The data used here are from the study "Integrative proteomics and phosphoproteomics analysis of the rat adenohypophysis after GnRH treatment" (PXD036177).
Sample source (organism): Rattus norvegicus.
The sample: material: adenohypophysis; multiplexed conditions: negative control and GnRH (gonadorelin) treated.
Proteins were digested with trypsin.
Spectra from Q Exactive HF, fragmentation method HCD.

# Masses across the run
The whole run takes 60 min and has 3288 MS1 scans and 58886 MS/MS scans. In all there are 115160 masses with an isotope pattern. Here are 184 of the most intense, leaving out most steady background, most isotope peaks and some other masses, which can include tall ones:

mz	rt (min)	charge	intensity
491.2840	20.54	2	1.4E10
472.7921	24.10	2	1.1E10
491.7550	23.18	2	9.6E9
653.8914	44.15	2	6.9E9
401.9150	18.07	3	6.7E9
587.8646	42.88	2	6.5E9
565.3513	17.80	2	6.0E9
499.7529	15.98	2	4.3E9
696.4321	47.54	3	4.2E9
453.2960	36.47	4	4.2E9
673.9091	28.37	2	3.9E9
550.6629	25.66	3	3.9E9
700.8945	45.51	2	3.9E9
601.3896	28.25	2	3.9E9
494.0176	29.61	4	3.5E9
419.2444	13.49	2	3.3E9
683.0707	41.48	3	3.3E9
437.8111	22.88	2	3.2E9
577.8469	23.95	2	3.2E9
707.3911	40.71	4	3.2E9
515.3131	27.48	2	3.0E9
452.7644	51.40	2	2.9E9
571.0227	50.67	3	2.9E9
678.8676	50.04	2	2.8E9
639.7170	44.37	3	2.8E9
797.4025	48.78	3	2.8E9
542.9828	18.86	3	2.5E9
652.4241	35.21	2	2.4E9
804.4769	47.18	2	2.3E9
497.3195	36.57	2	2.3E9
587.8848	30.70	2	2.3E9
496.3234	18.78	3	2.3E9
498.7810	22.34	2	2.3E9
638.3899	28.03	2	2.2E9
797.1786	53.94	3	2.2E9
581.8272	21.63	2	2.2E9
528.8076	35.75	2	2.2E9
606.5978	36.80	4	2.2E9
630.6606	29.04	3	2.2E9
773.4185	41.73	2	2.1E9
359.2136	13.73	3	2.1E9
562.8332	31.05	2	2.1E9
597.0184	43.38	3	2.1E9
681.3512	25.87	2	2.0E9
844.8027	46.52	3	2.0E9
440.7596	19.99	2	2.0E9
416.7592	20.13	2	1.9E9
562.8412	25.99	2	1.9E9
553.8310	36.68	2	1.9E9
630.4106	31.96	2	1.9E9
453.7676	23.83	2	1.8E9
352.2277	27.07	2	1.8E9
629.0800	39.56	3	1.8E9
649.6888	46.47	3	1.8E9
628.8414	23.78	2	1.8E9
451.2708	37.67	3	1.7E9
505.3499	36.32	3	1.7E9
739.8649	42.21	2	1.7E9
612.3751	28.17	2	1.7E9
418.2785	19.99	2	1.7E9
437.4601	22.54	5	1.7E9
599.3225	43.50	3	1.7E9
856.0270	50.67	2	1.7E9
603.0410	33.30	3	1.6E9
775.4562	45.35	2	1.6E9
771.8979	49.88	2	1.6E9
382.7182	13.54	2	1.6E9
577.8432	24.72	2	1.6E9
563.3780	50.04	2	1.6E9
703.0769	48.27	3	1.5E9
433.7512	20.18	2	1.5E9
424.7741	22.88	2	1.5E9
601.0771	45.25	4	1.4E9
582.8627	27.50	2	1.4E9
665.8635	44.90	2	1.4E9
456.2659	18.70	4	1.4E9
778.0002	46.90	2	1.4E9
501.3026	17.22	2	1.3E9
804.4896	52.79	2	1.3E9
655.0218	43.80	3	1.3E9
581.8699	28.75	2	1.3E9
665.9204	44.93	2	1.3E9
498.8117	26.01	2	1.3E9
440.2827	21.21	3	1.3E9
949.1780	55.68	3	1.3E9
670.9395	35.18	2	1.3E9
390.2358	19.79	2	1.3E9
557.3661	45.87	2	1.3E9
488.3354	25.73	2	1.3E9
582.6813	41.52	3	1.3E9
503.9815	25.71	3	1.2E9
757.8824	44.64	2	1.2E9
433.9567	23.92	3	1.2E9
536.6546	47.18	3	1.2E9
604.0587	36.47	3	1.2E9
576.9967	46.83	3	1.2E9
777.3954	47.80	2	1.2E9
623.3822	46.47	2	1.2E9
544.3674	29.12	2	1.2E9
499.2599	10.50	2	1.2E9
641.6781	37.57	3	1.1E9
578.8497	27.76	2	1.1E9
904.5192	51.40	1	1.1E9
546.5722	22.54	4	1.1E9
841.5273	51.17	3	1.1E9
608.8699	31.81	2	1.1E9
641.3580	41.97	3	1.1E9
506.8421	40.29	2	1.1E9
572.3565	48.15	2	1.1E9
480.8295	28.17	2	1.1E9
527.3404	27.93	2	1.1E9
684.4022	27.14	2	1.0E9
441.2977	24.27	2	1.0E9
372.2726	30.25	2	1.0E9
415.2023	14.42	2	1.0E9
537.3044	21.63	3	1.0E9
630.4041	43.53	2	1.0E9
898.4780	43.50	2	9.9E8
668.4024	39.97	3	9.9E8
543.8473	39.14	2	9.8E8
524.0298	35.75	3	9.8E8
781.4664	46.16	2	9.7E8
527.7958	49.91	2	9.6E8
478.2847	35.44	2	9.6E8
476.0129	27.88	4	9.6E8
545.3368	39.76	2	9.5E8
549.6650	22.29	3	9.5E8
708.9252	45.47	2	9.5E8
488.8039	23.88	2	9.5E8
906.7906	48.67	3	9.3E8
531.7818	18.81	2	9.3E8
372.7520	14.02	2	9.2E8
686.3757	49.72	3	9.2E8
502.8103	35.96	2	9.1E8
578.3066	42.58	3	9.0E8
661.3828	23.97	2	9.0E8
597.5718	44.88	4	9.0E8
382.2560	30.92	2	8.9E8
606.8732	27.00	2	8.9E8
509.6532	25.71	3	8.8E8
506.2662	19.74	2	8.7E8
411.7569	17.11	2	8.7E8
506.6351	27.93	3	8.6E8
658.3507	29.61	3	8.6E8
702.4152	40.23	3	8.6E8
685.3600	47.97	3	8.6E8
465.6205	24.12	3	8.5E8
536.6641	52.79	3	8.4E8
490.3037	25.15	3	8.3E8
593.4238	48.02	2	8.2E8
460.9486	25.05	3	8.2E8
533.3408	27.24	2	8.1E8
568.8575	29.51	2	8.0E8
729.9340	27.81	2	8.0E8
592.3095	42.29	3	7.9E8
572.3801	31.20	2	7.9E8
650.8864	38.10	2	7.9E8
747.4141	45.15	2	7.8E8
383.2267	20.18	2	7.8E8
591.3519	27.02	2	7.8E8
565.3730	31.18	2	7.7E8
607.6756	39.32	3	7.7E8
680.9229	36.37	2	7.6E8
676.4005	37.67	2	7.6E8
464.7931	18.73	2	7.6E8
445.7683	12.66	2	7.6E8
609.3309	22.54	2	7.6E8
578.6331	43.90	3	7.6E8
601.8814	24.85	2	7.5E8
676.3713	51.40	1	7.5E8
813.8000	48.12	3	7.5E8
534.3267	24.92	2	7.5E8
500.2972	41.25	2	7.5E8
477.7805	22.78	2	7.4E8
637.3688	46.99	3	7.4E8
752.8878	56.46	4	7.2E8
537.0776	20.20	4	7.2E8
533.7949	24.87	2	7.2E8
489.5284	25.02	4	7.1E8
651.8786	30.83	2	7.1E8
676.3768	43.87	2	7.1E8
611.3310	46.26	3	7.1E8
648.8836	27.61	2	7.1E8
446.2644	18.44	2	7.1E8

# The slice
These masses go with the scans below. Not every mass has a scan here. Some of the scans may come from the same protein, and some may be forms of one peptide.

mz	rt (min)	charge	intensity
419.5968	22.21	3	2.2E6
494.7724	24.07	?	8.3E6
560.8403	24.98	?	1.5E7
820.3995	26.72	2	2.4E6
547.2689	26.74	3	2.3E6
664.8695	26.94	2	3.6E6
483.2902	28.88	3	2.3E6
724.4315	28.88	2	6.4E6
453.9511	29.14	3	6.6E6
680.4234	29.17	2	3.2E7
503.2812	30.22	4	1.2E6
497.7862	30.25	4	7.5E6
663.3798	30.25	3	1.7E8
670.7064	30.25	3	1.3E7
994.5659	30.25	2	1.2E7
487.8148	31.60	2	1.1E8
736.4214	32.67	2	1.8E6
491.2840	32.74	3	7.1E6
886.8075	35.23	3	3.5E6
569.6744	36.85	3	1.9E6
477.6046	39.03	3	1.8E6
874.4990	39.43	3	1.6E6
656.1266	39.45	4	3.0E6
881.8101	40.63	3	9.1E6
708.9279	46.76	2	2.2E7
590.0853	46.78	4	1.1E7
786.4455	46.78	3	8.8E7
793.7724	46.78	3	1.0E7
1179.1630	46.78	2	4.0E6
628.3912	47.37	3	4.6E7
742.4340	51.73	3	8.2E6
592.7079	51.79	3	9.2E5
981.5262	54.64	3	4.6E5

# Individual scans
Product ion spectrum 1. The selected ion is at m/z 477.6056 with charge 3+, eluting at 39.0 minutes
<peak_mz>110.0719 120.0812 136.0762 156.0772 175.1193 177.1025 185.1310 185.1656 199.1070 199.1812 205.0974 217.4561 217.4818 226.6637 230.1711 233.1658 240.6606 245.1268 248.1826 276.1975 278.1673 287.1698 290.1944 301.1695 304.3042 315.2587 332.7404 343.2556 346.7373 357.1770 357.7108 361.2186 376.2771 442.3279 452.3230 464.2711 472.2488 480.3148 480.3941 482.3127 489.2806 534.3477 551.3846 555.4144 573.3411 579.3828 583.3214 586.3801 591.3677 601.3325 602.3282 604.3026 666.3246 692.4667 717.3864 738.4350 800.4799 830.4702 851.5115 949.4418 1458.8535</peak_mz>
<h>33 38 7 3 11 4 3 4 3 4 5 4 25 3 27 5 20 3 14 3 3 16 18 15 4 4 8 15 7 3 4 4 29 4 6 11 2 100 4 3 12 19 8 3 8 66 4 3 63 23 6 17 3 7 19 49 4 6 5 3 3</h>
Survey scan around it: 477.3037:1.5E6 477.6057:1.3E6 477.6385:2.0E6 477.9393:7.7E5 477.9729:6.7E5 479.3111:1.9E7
Proposed sequence: (+229.16)-FSHLLDQVSR (0.99)
Marked peaks:
H immonium	110.0719
F immonium	120.0812
y1	175.1193
intact tag	230.1711
y2-NH3	245.1268
b3 2+	301.1695
internal LDQ	357.1770
b4 2+	357.7108
y3	361.2186
b2	464.2711
y4-NH3	472.2488
y4	489.2806
a3	573.3411
b3-H2O	583.3214
b3	601.3325
y5	604.3026
y6	717.3864
y7	830.4702
Probably co-isolated: (+229.16)-LHVIFGGTK(+229.16) (3+), giving y1 376.2771, b2 480.3148, y3 534.3477, b3 579.3828, y4 591.3677, b4 692.4667, y5 738.4350

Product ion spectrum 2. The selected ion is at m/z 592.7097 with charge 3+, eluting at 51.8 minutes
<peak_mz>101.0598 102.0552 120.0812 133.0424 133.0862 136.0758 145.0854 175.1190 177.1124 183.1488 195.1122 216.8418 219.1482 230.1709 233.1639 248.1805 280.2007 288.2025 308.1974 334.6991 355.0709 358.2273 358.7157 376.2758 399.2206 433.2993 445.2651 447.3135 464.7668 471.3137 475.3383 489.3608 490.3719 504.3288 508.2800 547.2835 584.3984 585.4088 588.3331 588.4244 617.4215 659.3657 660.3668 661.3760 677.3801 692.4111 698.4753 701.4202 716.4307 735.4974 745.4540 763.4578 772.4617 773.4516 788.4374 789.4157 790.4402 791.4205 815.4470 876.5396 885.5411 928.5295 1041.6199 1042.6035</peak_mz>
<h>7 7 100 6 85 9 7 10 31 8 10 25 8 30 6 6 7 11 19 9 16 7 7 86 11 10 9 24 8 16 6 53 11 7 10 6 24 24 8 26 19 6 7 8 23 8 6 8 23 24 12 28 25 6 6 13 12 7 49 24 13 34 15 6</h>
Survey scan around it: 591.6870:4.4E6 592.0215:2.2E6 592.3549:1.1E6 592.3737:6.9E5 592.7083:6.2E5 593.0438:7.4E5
Proposed sequence: (+229.16)-QQVTEIIFVLK(+229.16) (0.99)
Marked peaks:
E immonium	102.0552
F immonium	120.0812
intact tag	230.1709
b1	358.2273
y1	376.2758
y2	489.3608
y3	588.4244
y4	735.4974
b5	815.4470
b6	928.5295
b7	1041.6199

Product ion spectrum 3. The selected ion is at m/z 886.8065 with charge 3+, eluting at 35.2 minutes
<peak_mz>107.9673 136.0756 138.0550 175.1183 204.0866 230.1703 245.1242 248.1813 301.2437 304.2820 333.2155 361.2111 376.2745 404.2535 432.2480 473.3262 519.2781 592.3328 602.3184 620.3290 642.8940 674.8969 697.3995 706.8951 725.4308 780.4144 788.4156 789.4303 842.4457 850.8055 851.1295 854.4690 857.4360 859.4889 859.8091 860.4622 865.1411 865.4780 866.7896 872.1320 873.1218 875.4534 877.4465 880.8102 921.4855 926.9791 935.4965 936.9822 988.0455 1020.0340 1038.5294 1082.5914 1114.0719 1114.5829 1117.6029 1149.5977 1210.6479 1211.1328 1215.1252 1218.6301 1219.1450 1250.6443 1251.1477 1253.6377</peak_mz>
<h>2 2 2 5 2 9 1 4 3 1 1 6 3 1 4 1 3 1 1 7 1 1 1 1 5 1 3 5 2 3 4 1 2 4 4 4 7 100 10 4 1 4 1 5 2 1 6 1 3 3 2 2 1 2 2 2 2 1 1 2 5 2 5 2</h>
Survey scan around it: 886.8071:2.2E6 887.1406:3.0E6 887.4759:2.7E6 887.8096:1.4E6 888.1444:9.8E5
Proposed sequence: (+229.16)-MASTPASYGNTTTK(+229.16)PM(+15.99)GLLSR (0.99)
Marked peaks:
Y immonium	136.0756
y1	175.1183
intact tag	230.1703
y2-NH3	245.1242
a1	333.2155
b1	361.2111
a2	404.2535
b2	432.2480
b3	519.2781
a4	592.3328
b4-H2O	602.3184
b4	620.3290
y10-CH4SO 2+	642.8940
y10 2+	674.8969
y11 2+	725.4308
b6	788.4156
y7	789.4303
b7-H2O	857.4360
p-CH4SO 3+	865.4780
b7	875.4534
p-H2O 3+	880.8102
b14-NH3 2+	926.9791
b14 2+	935.4965
y17-CH4SO 2+	988.0455
y17 2+	1020.0340
b8	1038.5294
y19 2+	1114.0719
y19 2+ isotope	1114.5829
y20-CH4SO 2+	1117.6029
y20 2+	1149.5977

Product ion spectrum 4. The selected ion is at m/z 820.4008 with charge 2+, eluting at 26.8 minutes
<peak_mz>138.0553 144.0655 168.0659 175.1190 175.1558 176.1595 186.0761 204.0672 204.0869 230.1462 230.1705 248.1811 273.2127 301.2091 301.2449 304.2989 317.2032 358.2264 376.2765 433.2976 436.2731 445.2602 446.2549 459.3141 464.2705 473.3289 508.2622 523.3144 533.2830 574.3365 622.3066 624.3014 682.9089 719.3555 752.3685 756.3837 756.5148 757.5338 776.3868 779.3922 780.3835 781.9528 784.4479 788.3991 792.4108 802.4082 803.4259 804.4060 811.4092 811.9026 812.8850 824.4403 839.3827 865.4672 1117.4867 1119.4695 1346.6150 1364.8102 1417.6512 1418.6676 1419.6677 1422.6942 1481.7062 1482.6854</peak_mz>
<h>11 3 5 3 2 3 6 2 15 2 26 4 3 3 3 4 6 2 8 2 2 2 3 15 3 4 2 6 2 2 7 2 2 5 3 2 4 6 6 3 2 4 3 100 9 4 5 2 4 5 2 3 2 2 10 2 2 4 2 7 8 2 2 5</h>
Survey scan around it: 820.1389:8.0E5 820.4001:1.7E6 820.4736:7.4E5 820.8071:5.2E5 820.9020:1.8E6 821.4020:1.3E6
Proposed sequence: (+229.16)-SFC(+57.02)QSYDM(+15.99)K(+229.16) (0.90)
Marked peaks:
intact tag	230.1705
b1	317.2032
y1	376.2765
a2	436.2731
b2-H2O	446.2549
y2-CH4SO	459.3141
b2	464.2705
y2	523.3144
b3	624.3014
b4	752.3685
p-CH4SO 2+	788.3991
y5-CH4SO	824.4403
b5	839.3827
b7	1117.4867

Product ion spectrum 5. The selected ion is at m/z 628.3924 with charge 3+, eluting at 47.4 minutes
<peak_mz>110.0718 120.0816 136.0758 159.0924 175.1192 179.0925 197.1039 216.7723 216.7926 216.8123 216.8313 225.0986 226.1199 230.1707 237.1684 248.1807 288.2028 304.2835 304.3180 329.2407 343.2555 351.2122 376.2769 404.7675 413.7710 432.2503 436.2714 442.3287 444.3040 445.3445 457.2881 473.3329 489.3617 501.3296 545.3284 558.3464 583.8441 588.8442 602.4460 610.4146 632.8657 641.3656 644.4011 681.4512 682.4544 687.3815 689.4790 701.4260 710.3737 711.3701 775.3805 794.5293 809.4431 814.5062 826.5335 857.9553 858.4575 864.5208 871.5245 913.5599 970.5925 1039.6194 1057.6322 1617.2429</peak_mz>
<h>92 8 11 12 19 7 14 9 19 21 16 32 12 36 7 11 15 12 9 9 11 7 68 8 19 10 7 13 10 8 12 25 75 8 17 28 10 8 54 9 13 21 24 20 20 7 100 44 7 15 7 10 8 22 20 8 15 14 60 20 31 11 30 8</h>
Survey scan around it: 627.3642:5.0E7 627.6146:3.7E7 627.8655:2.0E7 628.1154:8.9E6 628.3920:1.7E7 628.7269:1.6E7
Proposed sequence: (+229.16)-MALVGLGVSHSILK(+229.16) (0.99)
Marked peaks:
H immonium	110.0718
internal SH-CO	197.1039
internal SH	225.0986
intact tag	230.1707
y1	376.2769
y5-H2O 2+	404.7675
y5 2+	413.7710
b2	432.2503
y6 2+	457.2881
y2	489.3617
b3	545.3284
b10-H2O 2+	588.8442
y3	602.4460
b11 2+	641.3656
b4	644.4011
y4	689.4790
b5	701.4260
b6	814.5062
y5	826.5335
b7	871.5245
y6	913.5599
b8	970.5925
b9-H2O	1039.6194
b9	1057.6322

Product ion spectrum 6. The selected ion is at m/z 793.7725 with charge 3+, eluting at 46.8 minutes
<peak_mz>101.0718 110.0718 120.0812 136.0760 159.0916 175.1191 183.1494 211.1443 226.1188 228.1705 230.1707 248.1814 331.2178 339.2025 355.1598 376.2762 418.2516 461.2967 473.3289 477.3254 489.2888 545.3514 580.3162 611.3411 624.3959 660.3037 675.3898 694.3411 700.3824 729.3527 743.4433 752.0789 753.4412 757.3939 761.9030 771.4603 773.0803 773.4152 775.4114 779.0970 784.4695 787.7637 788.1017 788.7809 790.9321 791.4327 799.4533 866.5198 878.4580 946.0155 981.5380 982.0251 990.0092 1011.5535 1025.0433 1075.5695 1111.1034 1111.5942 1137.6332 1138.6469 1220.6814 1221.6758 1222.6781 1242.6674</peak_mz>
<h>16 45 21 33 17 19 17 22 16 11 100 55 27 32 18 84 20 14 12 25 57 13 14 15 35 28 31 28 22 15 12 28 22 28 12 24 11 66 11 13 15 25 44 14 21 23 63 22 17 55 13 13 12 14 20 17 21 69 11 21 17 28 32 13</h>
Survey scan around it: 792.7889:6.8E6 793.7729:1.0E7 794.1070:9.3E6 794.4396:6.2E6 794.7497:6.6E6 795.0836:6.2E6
Proposed sequence: (+229.16)-TSAPGGVPLQPQELEFTK(+229.16) with a sodium ion in place of a proton (+21.982 Da) (unlocalised) (0.90)
Marked peaks:
Q immonium	101.0718
F immonium	120.0812
internal APG	226.1188
intact tag	230.1707
b1	331.2178
internal PLQ	339.2025
y1	376.2762
b2	418.2516
a3	461.2967
y2	477.3254
b3	489.2888
y3	624.3959
b6	700.3824
y4	753.4412
a7	771.4603
p-H2O 3+	787.7637
p-NH3 3+	788.1017
y11 2+	790.9321
y11 2+ isotope	791.4327
b7	799.4533
y5	866.5198
y15 2+	946.0155
y16 2+	981.5380
y17 2+	1025.0433
b10	1137.6332
y8	1242.6674

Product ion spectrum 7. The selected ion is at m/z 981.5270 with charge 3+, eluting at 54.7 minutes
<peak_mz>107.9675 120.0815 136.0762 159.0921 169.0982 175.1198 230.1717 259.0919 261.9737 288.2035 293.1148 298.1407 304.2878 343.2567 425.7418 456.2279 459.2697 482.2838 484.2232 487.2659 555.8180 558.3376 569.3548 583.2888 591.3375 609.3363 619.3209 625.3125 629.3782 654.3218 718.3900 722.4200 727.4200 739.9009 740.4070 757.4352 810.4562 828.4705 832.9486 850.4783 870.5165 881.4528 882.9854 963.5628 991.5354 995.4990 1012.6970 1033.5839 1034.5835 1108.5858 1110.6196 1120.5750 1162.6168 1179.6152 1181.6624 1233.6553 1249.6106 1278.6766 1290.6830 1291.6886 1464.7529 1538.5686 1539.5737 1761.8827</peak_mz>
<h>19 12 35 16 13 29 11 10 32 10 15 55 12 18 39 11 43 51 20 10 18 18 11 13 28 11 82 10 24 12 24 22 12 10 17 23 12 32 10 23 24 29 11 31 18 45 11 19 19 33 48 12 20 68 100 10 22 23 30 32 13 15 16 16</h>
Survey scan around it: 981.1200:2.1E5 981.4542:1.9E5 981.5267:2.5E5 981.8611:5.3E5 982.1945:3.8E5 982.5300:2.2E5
Proposed sequence: (+229.16)-HNQIQLFAPAEWVALNYVPFAER (0.99)
Marked peaks:
F immonium	120.0815
Y immonium	136.0762
W immonium	159.0921
internal AP	169.0982
y1	175.1198
intact tag	230.1717
internal PAE	298.1407
b5 2+	425.7418
b6 2+	482.2838
internal PAEW	484.2232
b7 2+	555.8180
internal PAEWV	583.2888
b8 2+	591.3375
b3	609.3363
y5	619.3209
internal PAEWVA	654.3218
y6	718.3900
b4	722.4200
b11 2+	739.9009
b11 2+ isotope	740.4070
b12 2+	832.9486
b5	850.4783
y7	881.4528
b6	963.5628
y8	995.4990
y9	1108.5858
b7	1110.6196
b18 2+	1162.6168
y10	1179.6152
b8	1181.6624
y11	1278.6766
y12	1464.7529
y15	1761.8827

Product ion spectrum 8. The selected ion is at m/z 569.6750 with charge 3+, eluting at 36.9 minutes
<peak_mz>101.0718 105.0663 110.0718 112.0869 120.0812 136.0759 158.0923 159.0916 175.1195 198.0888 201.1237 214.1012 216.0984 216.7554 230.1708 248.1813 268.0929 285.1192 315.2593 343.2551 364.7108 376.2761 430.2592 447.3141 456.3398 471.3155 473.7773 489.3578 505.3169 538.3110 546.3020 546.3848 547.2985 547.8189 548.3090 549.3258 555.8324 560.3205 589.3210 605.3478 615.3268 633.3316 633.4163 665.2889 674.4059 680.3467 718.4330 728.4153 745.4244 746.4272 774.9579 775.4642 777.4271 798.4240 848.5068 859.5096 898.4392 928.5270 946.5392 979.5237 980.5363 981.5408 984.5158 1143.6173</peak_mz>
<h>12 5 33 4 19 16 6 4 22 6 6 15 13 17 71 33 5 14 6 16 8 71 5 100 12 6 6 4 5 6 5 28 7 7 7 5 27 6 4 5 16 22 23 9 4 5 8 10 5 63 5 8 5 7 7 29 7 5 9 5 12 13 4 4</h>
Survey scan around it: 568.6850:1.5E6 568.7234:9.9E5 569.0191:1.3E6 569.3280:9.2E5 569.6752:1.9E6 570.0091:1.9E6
Proposed sequence: (+229.16)-NTTSLLSQSVAK(+229.16) (0.99)
Marked peaks:
Q immonium	101.0718
internal SQ-H2O	198.0888
internal SL	201.1237
internal SQ	216.0984
intact tag	230.1708
y1	376.2761
y2	447.3141
b3	546.3020
y3	546.3848
b4-H2O	615.3268
y4	633.4163
a5	718.4330
b5-H2O	728.4153
b5	746.4272
y6	848.5068
b6	859.5096
b7-H2O	928.5270
b7	946.5392
b9-H2O	1143.6173

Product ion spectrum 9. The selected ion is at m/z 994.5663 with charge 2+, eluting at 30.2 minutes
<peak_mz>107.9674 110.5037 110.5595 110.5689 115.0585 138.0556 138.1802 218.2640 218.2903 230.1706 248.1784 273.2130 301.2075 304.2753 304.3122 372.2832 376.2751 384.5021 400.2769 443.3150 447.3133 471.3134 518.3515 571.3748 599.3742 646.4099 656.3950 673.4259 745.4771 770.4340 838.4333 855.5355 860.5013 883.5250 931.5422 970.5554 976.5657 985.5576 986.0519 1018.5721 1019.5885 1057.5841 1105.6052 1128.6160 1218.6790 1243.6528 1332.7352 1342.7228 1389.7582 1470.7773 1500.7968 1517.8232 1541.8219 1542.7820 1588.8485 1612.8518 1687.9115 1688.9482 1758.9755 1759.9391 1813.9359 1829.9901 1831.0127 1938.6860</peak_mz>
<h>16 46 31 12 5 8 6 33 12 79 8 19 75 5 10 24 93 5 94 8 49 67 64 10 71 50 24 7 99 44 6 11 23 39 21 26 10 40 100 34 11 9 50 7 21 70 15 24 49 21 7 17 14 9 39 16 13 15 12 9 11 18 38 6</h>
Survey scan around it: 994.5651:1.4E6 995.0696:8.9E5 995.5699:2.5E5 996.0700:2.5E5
Proposed sequence: (+229.16)-AVAQGNLSSADVQAAK(+229.16) (0.99)
Marked peaks:
intact tag	230.1706
a1	273.2130
b1	301.2075
a2	372.2832
y1	376.2751
b2	400.2769
a3	443.3150
y2	447.3133
b3	471.3134
y3	518.3515
a4	571.3748
b4	599.3742
y4	646.4099
b5	656.3950
y5	745.4771
b6	770.4340
y6	860.5013
b7	883.5250
y7	931.5422
b8	970.5554
p-H2O 2+	985.5576
p-NH3 2+	986.0519
y8	1018.5721
b9	1057.5841
y9	1105.6052
b10	1128.6160
y10	1218.6790
b11	1243.6528
y11	1332.7352
b12	1342.7228
y12	1389.7582
b13	1470.7773
y13-NH3	1500.7968
y13	1517.8232
b14	1541.8219
y14	1588.8485
b15	1612.8518
y15	1687.9115

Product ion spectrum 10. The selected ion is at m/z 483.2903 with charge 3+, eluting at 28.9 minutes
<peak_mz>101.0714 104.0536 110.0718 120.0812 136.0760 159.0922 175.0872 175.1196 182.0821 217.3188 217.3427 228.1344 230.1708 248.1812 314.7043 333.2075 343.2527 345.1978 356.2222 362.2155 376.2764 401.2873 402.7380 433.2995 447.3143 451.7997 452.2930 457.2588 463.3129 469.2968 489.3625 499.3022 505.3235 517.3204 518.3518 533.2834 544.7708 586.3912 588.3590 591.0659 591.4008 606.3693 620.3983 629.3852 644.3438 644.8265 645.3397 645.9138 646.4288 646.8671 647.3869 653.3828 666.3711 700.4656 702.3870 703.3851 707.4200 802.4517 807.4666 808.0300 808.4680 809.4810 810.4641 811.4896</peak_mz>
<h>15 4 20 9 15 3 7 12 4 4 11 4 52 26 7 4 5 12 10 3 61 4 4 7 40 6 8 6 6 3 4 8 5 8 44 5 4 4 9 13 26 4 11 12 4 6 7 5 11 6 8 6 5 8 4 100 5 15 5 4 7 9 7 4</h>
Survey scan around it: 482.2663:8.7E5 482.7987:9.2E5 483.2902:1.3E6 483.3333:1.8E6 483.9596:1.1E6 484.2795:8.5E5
Relative to scan 9, this peptide measures about 540.27 Da lighter. The peaks in common include scan 9's y1, y2 and y3. Moved by the same mass: scan 9's b7 to 343.2527 (b1 here), b9 to 517.3204 (b3 here), b10 to 588.3590 (b4 here), b11 to 703.3851 (b5 here), b12 to 802.4517 (b6 here).
Proposed sequence: (+229.16)-LSSADVQAAK(+229.16) (0.99)
Marked peaks:
Q immonium	101.0714
internal VQ	228.1344
intact tag	230.1708
b1	343.2527
y1	376.2764
y2	447.3143
b3	517.3204
y3	518.3518
b4	588.3590
y4-NH3	629.3852
b5	703.3851
b6	802.4517

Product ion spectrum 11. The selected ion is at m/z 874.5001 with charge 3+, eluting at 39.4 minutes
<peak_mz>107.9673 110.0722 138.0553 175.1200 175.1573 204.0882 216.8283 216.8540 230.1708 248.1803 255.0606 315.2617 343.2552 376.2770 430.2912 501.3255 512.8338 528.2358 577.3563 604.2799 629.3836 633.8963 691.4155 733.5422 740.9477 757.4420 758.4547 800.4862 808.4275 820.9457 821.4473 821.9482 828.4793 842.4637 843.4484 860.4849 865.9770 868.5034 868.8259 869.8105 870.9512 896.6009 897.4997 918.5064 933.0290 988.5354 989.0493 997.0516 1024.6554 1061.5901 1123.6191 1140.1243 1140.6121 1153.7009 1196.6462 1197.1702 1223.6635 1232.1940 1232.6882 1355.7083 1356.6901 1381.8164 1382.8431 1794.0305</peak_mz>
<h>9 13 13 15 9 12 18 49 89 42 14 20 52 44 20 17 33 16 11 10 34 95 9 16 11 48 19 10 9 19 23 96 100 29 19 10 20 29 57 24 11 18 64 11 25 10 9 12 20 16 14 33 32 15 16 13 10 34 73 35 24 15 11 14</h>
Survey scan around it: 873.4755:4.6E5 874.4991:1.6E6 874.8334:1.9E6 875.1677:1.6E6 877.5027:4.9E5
Proposed sequence: (+229.16)-ISAQQAPSEVDLEQYK(+229.16)K(+229.16) (0.99)
Marked peaks:
intact tag	230.1708
a1	315.2617
b1	343.2552
y1	376.2770
b2	430.2912
b3	501.3255
y4 2+	512.8338
internal PSEVD	528.2358
y5 2+	577.3563
b4	629.3836
y6 2+	633.8963
y7 2+	691.4155
y2	733.5422
y8 2+	740.9477
b5	757.4420
a6	800.4862
b6	828.4793
p-H2O 3+	868.5034
p-NH3 3+	868.8259
y3	896.6009
y11 2+	897.4997
y12 2+	933.0290
y13-NH3 2+	988.5354
y13 2+	997.0516
y4	1024.6554
b16 2+	1123.6191
y16 2+	1140.1243
y5	1153.7009
b10-NH3	1223.6635
b11	1355.7083
y7	1381.8164
y11	1794.0305

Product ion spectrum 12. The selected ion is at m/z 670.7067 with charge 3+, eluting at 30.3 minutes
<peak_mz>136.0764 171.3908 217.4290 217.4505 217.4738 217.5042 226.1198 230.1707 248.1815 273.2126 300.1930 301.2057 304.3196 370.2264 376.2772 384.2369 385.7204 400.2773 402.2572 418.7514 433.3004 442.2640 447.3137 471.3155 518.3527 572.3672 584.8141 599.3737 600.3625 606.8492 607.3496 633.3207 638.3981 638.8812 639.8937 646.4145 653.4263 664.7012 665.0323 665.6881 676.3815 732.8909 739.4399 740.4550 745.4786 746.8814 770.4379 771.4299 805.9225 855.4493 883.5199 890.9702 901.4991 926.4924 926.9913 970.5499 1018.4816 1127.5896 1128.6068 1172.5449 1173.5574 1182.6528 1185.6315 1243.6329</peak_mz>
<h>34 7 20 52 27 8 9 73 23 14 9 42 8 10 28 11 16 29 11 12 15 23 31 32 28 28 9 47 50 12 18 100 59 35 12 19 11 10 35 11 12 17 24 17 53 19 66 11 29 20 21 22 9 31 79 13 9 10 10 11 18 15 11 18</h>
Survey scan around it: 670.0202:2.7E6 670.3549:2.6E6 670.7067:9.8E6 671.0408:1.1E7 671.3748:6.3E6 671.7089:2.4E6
Against scan 9, the neutral mass is about 21.98 Da heavier. Shared peaks include scan 9's b6, b7, b8, y1, y2, y3, y4 and y5. Shifted by that mass: that scan's y9 to 1127.5896.
Proposed sequence: (+229.16)-AVAQGNLSSADVQAAK(+229.16) and a sodium ion in place of a proton (+21.982 Da), position not fixed by the fragments (0.90)
Marked peaks:
intact tag	230.1707
a1	273.2126
b1	301.2057
y1	376.2772
b2	400.2773
y2	447.3137
b3	471.3155
y3	518.3527
b4	599.3737
y4	646.4145
p-H2O 3+	664.7012
p-NH3 3+	665.0323
y5	745.4786
b6	770.4379
y14 2+	805.9225
y15 2+	855.4493
b7	883.5199
b8	970.5499
y9	1127.5896

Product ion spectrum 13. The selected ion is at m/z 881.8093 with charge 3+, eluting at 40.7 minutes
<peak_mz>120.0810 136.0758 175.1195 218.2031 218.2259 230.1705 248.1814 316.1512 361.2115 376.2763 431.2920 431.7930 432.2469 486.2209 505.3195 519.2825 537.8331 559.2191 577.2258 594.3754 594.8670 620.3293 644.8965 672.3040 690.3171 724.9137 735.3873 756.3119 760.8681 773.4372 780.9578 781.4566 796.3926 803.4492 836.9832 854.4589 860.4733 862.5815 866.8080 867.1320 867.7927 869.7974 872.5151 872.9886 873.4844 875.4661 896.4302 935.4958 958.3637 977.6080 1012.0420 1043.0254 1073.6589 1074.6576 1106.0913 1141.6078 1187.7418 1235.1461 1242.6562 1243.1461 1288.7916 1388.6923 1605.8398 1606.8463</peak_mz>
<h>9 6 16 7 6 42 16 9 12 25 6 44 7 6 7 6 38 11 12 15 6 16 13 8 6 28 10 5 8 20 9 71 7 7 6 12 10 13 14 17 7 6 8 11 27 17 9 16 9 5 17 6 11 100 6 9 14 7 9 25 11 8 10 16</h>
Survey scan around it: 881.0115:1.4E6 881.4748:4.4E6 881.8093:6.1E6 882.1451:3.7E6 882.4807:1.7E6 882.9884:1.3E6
Proposed sequence: (+229.16)-MASTPASYGNTTTK(+229.16)PMGLLSR selected as M+1 (0.90)
Marked peaks:
Y immonium	136.0758
y1	175.1195
intact tag	230.1705
b1	361.2115
b2	432.2469
b3	519.2825
b4	620.3293
y7	773.4372
b14 2+	935.4958
y17 2+	1012.0420
y19 2+	1106.0913
y20 2+	1141.6078

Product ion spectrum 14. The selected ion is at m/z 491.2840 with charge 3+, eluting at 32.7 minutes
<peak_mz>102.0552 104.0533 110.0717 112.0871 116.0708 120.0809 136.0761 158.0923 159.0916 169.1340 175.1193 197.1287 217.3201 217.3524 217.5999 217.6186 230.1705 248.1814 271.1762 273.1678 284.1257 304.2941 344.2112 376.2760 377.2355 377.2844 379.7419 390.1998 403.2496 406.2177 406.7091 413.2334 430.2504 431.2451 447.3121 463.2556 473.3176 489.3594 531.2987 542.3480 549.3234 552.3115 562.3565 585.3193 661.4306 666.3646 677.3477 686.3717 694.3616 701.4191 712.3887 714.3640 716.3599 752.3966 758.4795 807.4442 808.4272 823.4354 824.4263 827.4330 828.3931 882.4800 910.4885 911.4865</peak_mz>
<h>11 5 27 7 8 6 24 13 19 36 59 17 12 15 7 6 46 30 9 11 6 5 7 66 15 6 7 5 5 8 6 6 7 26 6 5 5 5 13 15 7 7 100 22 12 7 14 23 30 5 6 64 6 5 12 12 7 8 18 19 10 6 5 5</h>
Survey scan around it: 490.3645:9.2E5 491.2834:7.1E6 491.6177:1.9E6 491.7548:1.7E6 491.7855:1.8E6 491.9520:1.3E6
Proposed sequence: (+229.16)-NSPGEPVWK(+229.16) (0.99)
Marked peaks:
E immonium	102.0552
W immonium	159.0916
intact tag	230.1705
y2-NH3 2+	273.1678
internal PGE	284.1257
b1	344.2112
y1	376.2760
y4 2+	379.7419
a2	403.2496
b2-H2O	413.2334
b2	431.2451
y2	562.3565
b4	585.3193
y3	661.4306
a5	686.3717
b5	714.3640
y4	758.4795
b7	910.4885
b7 isotope	911.4865

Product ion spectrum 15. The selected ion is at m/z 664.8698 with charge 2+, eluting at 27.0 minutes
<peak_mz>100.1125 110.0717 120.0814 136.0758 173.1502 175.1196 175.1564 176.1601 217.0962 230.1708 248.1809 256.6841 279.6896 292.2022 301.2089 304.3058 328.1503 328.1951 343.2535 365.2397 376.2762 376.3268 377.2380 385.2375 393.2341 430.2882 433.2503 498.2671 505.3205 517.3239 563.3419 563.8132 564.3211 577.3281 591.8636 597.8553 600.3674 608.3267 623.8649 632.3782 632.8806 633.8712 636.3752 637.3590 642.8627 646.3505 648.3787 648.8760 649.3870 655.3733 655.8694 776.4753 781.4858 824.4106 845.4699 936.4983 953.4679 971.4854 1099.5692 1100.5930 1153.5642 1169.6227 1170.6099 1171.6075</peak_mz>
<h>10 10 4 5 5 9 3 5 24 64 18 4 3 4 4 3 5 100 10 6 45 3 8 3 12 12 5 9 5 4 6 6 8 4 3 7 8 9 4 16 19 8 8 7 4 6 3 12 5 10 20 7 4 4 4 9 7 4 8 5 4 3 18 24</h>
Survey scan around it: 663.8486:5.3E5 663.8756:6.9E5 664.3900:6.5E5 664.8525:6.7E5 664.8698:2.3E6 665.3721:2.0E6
Proposed sequence: (+229.16)-YC(+57.02)GTLEK(+229.16) (0.90)
Marked peaks:
Y immonium	136.0758
intact tag	230.1708
a1	365.2397
y1	376.2762
b1	393.2341
y2	505.3205
p-H2O 2+	655.8694
y5	776.4753
b5	824.4106
y6	936.4983
b6	953.4679

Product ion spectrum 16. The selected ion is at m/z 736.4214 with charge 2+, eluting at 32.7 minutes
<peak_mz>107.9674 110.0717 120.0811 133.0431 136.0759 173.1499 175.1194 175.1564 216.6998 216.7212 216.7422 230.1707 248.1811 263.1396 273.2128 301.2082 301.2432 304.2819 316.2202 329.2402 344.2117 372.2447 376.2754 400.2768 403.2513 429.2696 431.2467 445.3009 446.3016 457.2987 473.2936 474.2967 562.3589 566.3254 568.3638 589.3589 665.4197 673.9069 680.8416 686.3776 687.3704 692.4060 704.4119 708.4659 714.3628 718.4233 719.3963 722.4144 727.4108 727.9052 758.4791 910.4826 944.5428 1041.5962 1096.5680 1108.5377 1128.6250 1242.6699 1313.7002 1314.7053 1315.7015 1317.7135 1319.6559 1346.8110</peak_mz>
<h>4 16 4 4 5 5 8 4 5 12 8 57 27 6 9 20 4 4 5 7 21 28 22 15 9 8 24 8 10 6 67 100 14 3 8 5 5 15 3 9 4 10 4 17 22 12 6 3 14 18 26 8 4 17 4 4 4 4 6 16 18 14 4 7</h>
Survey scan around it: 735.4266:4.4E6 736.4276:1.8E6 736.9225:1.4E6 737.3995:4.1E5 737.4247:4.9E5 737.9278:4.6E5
The same neutral mass as scan 14, at another charge and at about the same time. Shared peaks include scan 14's b1, b2, b5, b7, y1, y2 and y4.
Proposed sequence: (+229.16)-NSPGEPVWK(+229.16) (0.99)
Marked peaks:
intact tag	230.1707
a1	316.2202
b1	344.2117
y1	376.2754
a2	403.2513
b2	431.2467
y2	562.3589
b5	714.3628
p-H2O 2+	727.4108
p-NH3 2+	727.9052
y4	758.4791
b7	910.4826
y6	944.5428
y7	1041.5962
b8	1096.5680
y8	1128.6250

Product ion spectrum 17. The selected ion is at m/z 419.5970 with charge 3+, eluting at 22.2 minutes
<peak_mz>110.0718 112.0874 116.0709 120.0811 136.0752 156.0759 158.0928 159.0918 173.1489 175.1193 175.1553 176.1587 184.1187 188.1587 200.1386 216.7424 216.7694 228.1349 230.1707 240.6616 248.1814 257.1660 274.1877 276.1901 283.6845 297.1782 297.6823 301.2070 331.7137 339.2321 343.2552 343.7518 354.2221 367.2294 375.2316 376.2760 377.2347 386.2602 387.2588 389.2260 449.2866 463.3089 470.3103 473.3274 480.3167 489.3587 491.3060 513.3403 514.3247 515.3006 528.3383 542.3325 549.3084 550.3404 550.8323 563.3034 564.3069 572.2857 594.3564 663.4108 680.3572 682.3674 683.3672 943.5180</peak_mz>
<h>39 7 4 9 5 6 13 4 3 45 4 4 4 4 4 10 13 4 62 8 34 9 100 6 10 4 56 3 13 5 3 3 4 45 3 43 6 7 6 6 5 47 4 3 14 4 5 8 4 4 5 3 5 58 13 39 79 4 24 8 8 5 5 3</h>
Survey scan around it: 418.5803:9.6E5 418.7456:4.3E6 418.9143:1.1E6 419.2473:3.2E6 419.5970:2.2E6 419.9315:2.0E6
Proposed sequence: (+229.16)-HLNLSSK(+229.16) (0.99)
Marked peaks:
H immonium	110.0718
b1 2+	184.1187
intact tag	230.1707
b2 2+	240.6616
b3 2+	297.6823
a1	339.2321
b4 2+	354.2221
b1	367.2294
y1	376.2760
b5-NH3 2+	389.2260
y2	463.3089
b2	480.3167
y3	550.3404
b3	594.3564

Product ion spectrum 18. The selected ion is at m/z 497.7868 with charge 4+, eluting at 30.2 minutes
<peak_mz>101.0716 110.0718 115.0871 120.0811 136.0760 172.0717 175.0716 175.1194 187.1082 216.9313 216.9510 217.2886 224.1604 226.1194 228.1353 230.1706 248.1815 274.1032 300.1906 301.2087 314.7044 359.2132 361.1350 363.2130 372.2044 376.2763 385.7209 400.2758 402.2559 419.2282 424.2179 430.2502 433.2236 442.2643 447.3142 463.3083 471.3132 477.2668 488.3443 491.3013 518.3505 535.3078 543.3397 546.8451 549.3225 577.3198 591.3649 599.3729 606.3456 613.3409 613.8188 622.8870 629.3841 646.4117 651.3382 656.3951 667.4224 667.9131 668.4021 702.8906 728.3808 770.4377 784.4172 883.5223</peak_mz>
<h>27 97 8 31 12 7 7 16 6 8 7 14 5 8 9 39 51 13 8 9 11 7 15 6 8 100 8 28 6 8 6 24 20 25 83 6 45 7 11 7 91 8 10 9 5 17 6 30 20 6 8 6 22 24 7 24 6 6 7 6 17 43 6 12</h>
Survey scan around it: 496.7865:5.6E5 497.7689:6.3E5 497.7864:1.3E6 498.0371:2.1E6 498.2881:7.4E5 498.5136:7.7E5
Same neutral mass as scan 9, at another charge and at about the same time. The peaks in common include scan 9's b4, b5, b6, b7, y1, y2, y3 and y4.
Proposed sequence: (+229.16)-AVAQGNLSSADVQAAK(+229.16) (0.99)
Marked peaks:
Q immonium	101.0716
internal GN	172.0717
internal SS	175.0716
y2 2+	224.1604
internal NL	228.1353
intact tag	230.1706
internal SAD	274.1032
b1	301.2087
internal SSAD	361.1350
y1	376.2763
b2	400.2758
y2	447.3142
b3	471.3132
y3	518.3505
b4	599.3729
y4-NH3	629.3841
y4	646.4117
b5	656.3951
b6	770.4377
b7	883.5223

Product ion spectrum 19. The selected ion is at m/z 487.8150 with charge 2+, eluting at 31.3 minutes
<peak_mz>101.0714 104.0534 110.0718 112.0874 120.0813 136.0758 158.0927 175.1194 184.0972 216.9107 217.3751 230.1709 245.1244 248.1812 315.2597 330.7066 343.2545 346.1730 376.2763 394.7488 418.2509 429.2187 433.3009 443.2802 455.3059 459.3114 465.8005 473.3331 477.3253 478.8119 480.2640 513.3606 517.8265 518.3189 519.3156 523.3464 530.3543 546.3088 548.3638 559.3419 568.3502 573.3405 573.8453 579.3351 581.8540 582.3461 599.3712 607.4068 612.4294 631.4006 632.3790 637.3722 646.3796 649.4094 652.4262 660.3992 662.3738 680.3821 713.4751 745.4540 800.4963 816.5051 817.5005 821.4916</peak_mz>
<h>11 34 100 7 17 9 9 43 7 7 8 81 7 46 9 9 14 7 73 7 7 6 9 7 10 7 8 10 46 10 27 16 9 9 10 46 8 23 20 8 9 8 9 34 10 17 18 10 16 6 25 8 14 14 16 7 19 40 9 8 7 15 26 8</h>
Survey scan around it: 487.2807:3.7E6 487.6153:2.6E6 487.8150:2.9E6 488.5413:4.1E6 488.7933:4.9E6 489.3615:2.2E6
Proposed sequence: (+229.16)-LGLVTSR (0.90)
Marked peaks:
R-NH3 immonium	112.0874
y1-NH3	158.0927
y1	175.1194
intact tag	230.1709
y2-NH3	245.1244
a1	315.2597
b1	343.2545
y3-NH3	346.1730
p-H2O 2+	478.8119
b3	513.3606
b4	612.4294
y6	632.3790
b5	713.4751

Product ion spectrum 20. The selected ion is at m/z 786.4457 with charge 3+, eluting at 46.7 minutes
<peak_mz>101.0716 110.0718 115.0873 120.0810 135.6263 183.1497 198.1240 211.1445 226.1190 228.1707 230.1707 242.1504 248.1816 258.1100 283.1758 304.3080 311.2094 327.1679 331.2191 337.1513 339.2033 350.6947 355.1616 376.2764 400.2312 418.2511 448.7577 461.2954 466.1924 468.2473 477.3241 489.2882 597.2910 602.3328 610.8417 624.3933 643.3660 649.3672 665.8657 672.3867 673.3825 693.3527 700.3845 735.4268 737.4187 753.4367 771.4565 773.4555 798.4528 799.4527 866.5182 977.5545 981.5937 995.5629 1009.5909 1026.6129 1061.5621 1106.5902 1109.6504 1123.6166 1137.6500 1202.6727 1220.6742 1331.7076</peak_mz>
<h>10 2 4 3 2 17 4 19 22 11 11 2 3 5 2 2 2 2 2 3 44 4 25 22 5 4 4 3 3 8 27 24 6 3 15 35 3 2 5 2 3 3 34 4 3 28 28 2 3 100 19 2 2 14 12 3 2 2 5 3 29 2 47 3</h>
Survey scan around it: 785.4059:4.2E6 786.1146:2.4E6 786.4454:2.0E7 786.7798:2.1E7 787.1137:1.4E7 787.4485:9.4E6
Against scan 6, this peptide measures about 21.98 Da lighter. Recurring here: scan 6's b6, b7, b10, y1, y2, y3, y4 and y5. Moved by the same mass: that scan's y8 to 1220.6742.
Proposed sequence: (+229.16)-TSAPGGVPLQPQELEFTK(+229.16) (0.99)
Marked peaks:
Q immonium	101.0716
F immonium	120.0810
internal PL-CO	183.1497
internal QP-CO	198.1240
internal PL	211.1445
internal QP	226.1190
intact tag	230.1707
internal LQ	242.1504
internal QE	258.1100
b1	331.2191
internal PQE-H2O	337.1513
internal PLQ	339.2033
internal PQE	355.1616
y1	376.2764
b2	418.2511
a3	461.2954
internal PQEL	468.2473
y2	477.3241
b3	489.2882
internal PQELE	597.2910
y8-NH3 2+	602.3328
y8 2+	610.8417
y3	624.3933
b5	643.3660
y9-H2O 2+	665.8657
a6	672.3867
b6	700.3845
y4-H2O	735.4268
y4	753.4367
a7	771.4565
b7	799.4527
y5	866.5182
y6-H2O	977.5545
a9	981.5937
y6	995.5629
b9	1009.5909
y7-NH3	1106.5902
a10	1109.6504
y7	1123.6166
b10	1137.6500
y8-H2O	1202.6727
y8	1220.6742
y9-NH3	1331.7076

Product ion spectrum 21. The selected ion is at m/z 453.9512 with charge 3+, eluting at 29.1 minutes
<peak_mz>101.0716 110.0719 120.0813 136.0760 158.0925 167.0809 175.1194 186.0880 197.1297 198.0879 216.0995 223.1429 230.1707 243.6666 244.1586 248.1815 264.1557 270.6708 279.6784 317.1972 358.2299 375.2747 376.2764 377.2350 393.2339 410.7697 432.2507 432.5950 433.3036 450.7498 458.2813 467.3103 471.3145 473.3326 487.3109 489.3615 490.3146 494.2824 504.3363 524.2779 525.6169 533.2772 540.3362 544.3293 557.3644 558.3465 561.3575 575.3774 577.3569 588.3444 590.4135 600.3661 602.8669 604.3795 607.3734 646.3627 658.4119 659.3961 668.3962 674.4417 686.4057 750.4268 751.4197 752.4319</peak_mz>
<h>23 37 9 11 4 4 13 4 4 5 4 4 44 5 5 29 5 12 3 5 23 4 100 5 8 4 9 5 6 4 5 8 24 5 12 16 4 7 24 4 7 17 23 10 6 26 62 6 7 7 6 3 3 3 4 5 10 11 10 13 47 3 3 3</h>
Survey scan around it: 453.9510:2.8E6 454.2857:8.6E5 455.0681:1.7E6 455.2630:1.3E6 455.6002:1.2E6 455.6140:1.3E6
Proposed sequence: (+229.16)-QLSQLGQK(+229.16) (0.99)
Marked peaks:
Q immonium	101.0716
internal GQ-CO	158.0925
internal GQ	186.0880
internal SQ-H2O	198.0879
internal SQ	216.0995
intact tag	230.1707
y2-NH3 2+	244.1586
b1	358.2299
y1	376.2764
b2	471.3145
y2-NH3	487.3109
y2	504.3363
b3-H2O	540.3362
y3-NH3	544.3293
b3	558.3465
y3	561.3575
a4	658.4119
b4-H2O	668.3962
y4	674.4417
b4	686.4057

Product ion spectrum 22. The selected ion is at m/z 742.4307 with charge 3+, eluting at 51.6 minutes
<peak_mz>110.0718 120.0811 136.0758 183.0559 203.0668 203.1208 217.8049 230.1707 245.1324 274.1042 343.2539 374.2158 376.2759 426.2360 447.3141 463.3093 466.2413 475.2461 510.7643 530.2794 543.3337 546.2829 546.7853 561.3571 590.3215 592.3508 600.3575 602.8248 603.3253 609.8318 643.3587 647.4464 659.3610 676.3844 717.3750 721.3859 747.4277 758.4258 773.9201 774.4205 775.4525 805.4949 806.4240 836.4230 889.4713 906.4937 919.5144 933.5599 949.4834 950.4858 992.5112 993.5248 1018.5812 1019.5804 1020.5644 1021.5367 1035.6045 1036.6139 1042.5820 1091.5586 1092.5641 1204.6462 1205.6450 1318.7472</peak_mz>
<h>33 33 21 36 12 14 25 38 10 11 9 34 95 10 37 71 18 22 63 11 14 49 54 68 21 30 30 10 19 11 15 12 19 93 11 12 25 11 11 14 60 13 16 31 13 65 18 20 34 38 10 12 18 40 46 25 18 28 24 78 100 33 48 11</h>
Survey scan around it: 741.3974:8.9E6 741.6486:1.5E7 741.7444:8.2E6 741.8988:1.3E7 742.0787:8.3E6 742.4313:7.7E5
Proposed sequence: (+229.16)-AWDVLLDHIQSAALSK(+229.16) (0.90)
Marked peaks:
H immonium	110.0718
intact tag	230.1707
y1	376.2759
y2	463.3093
b8 2+	590.3215
y9 2+	592.3508
y6	805.4949
y7	933.5599
b7	1042.5820
Probably co-isolated: (+229.16)-IAEGFSDAALIMVDNAK(+229.16) (3+), giving y2 447.3141, b3 543.3337, y3 561.3571, b4 600.3575, y4 676.3844, b5 747.4277, y5 775.4525, y6 906.4937, b7 949.4834, y7 1019.5804, b9 1091.5586, b10 1204.6462

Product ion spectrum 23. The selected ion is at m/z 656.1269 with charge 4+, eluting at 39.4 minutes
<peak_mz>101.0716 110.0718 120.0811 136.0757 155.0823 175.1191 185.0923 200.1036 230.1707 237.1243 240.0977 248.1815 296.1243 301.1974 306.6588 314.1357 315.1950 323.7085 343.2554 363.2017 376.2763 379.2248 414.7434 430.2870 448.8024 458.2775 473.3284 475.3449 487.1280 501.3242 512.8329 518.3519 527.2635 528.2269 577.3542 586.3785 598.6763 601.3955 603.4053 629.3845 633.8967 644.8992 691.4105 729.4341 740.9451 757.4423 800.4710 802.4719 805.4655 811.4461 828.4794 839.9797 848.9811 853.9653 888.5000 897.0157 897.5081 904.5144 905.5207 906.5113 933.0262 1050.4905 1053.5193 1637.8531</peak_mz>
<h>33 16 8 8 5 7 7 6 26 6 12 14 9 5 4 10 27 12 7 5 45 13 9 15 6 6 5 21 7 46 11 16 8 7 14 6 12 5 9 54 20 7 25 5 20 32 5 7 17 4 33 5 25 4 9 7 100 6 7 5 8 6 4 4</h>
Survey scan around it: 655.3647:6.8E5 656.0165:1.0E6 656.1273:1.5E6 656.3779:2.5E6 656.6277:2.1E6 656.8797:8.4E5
Same neutral mass as scan 11, in a different charge state and at about the same time. Shared peaks include scan 11's y1, y4 2+, y5 2+, y6 2+, y7 2+, y8 2+, y11 2+ and y12 2+.
Proposed sequence: (+229.16)-ISAQQAPSEVDLEQYK(+229.16)K(+229.16) (0.99)
Marked peaks:
Q immonium	101.0716
Y immonium	136.0757
internal PS	185.0923
internal AQ	200.1036
intact tag	230.1707
internal PSE-H2O	296.1243
internal PSE	314.1357
b1	343.2554
y1	376.2763
b2	430.2870
y3 2+	448.8024
a3	473.3284
b3	501.3242
y4 2+	512.8329
y5 2+	577.3542
y11 3+	598.6763
b4	629.3845
y6 2+	633.8967
y7 2+	691.4105
y8 2+	740.9451
b5	757.4423
y9 2+	805.4655
b6-NH3	811.4461
b6	828.4794
y10-H2O 2+	839.9797
y10 2+	848.9811
y11-H2O 2+	888.5000
y11 2+	897.5081
y12 2+	933.0262

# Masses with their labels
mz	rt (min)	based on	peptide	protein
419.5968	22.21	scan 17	(+229.16)-HLNLSSK(+229.16)	Arhgap26
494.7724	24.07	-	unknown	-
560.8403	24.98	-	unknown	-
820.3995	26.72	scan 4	(+229.16)-SFC(+57.02)QSYDM(+15.99)K(+229.16)	Mon2
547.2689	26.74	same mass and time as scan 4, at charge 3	(+229.16)-SFC(+57.02)QSYDM(+15.99)K(+229.16)	Mon2
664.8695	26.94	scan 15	(+229.16)-YC(+57.02)GTLEK(+229.16)	Arhgap26
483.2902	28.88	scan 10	(+229.16)-LSSADVQAAK(+229.16)	Uqcrc2
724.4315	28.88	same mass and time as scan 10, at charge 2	(+229.16)-LSSADVQAAK(+229.16)	Uqcrc2
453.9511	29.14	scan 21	(+229.16)-QLSQLGQK(+229.16)	Scfd1
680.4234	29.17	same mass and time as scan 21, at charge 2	(+229.16)-QLSQLGQK(+229.16)	Scfd1
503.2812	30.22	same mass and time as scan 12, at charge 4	(+229.16)-AVAQGNLSSADVQAAK(+229.16), carrying a sodium ion in place of a proton (+21.982 Da) at an undetermined site	Uqcrc2
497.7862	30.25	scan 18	(+229.16)-AVAQGNLSSADVQAAK(+229.16)	Uqcrc2
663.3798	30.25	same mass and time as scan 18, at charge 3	(+229.16)-AVAQGNLSSADVQAAK(+229.16)	Uqcrc2
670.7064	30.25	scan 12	(+229.16)-AVAQGNLSSADVQAAK(+229.16) with a sodium ion in place of a proton (+21.982 Da); the site is not settled	Uqcrc2
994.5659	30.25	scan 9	(+229.16)-AVAQGNLSSADVQAAK(+229.16)	Uqcrc2
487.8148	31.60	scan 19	(+229.16)-LGLVTSR	Mon2
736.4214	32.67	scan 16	(+229.16)-NSPGEPVWK(+229.16)	Scfd1
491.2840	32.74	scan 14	(+229.16)-NSPGEPVWK(+229.16)	Scfd1
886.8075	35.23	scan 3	(+229.16)-MASTPASYGNTTTK(+229.16)PM(+15.99)GLLSR	Scfd1
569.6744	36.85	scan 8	(+229.16)-NTTSLLSQSVAK(+229.16)	Uqcrc2
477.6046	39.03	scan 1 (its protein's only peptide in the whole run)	(+229.16)-FSHLLDQVSR	Cdk5rap1 (rests on one peptide)
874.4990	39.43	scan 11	(+229.16)-ISAQQAPSEVDLEQYK(+229.16)K(+229.16)	Scfd1
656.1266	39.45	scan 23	(+229.16)-ISAQQAPSEVDLEQYK(+229.16)K(+229.16)	Scfd1
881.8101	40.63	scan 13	(+229.16)-MASTPASYGNTTTK(+229.16)PMGLLSR selected as M+1	Scfd1
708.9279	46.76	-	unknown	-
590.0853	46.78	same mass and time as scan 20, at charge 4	(+229.16)-TSAPGGVPLQPQELEFTK(+229.16)	Uqcrc2
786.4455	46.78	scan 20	(+229.16)-TSAPGGVPLQPQELEFTK(+229.16)	Uqcrc2
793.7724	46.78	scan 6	(+229.16)-TSAPGGVPLQPQELEFTK(+229.16) + a sodium ion in place of a proton (+21.982 Da) (site open)	Uqcrc2
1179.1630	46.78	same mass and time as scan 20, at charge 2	(+229.16)-TSAPGGVPLQPQELEFTK(+229.16)	Uqcrc2
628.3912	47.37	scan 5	(+229.16)-MALVGLGVSHSILK(+229.16)	Uqcrc2
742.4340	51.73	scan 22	(+229.16)-AWDVLLDHIQSAALSK(+229.16)	Mon2
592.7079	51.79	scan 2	(+229.16)-QQVTEIIFVLK(+229.16)	Mon2
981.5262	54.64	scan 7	(+229.16)-HNQIQLFAPAEWVALNYVPFAER	Mon2

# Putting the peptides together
- Scans 2, 4, 7, 19 and 22: 5 peptides of Protein MON2 homolog (Mon2, D3ZCG3). These scans cover residues 370-378, 592-598, 1140-1155, 1388-1410 and 1635-1645 of its 1715 residues.
- Scans 3, 11, 13, 14, 16, 21 and 23: 4 peptides of Sec1 family domain-containing protein 1 (Scfd1, Q62991). These scans cover residues 31-39, 457-473, 497-517 and 630-637 of its 637 residues.
- Scans 5, 6, 8, 9, 10, 12, 18 and 20: 5 peptides of Cytochrome b-c1 complex subunit 2, mitochondrial (Uqcrc2, P32551). These scans cover residues 24-41, 217-230, 303-314 and 359-374 of its 452 residues.
- Scans 15 and 17: 2 peptides of Rho GTPase-activating protein 26 (Arhgap26, A0A8I6APL5). These scans cover residues 141-154 of its 814 residues.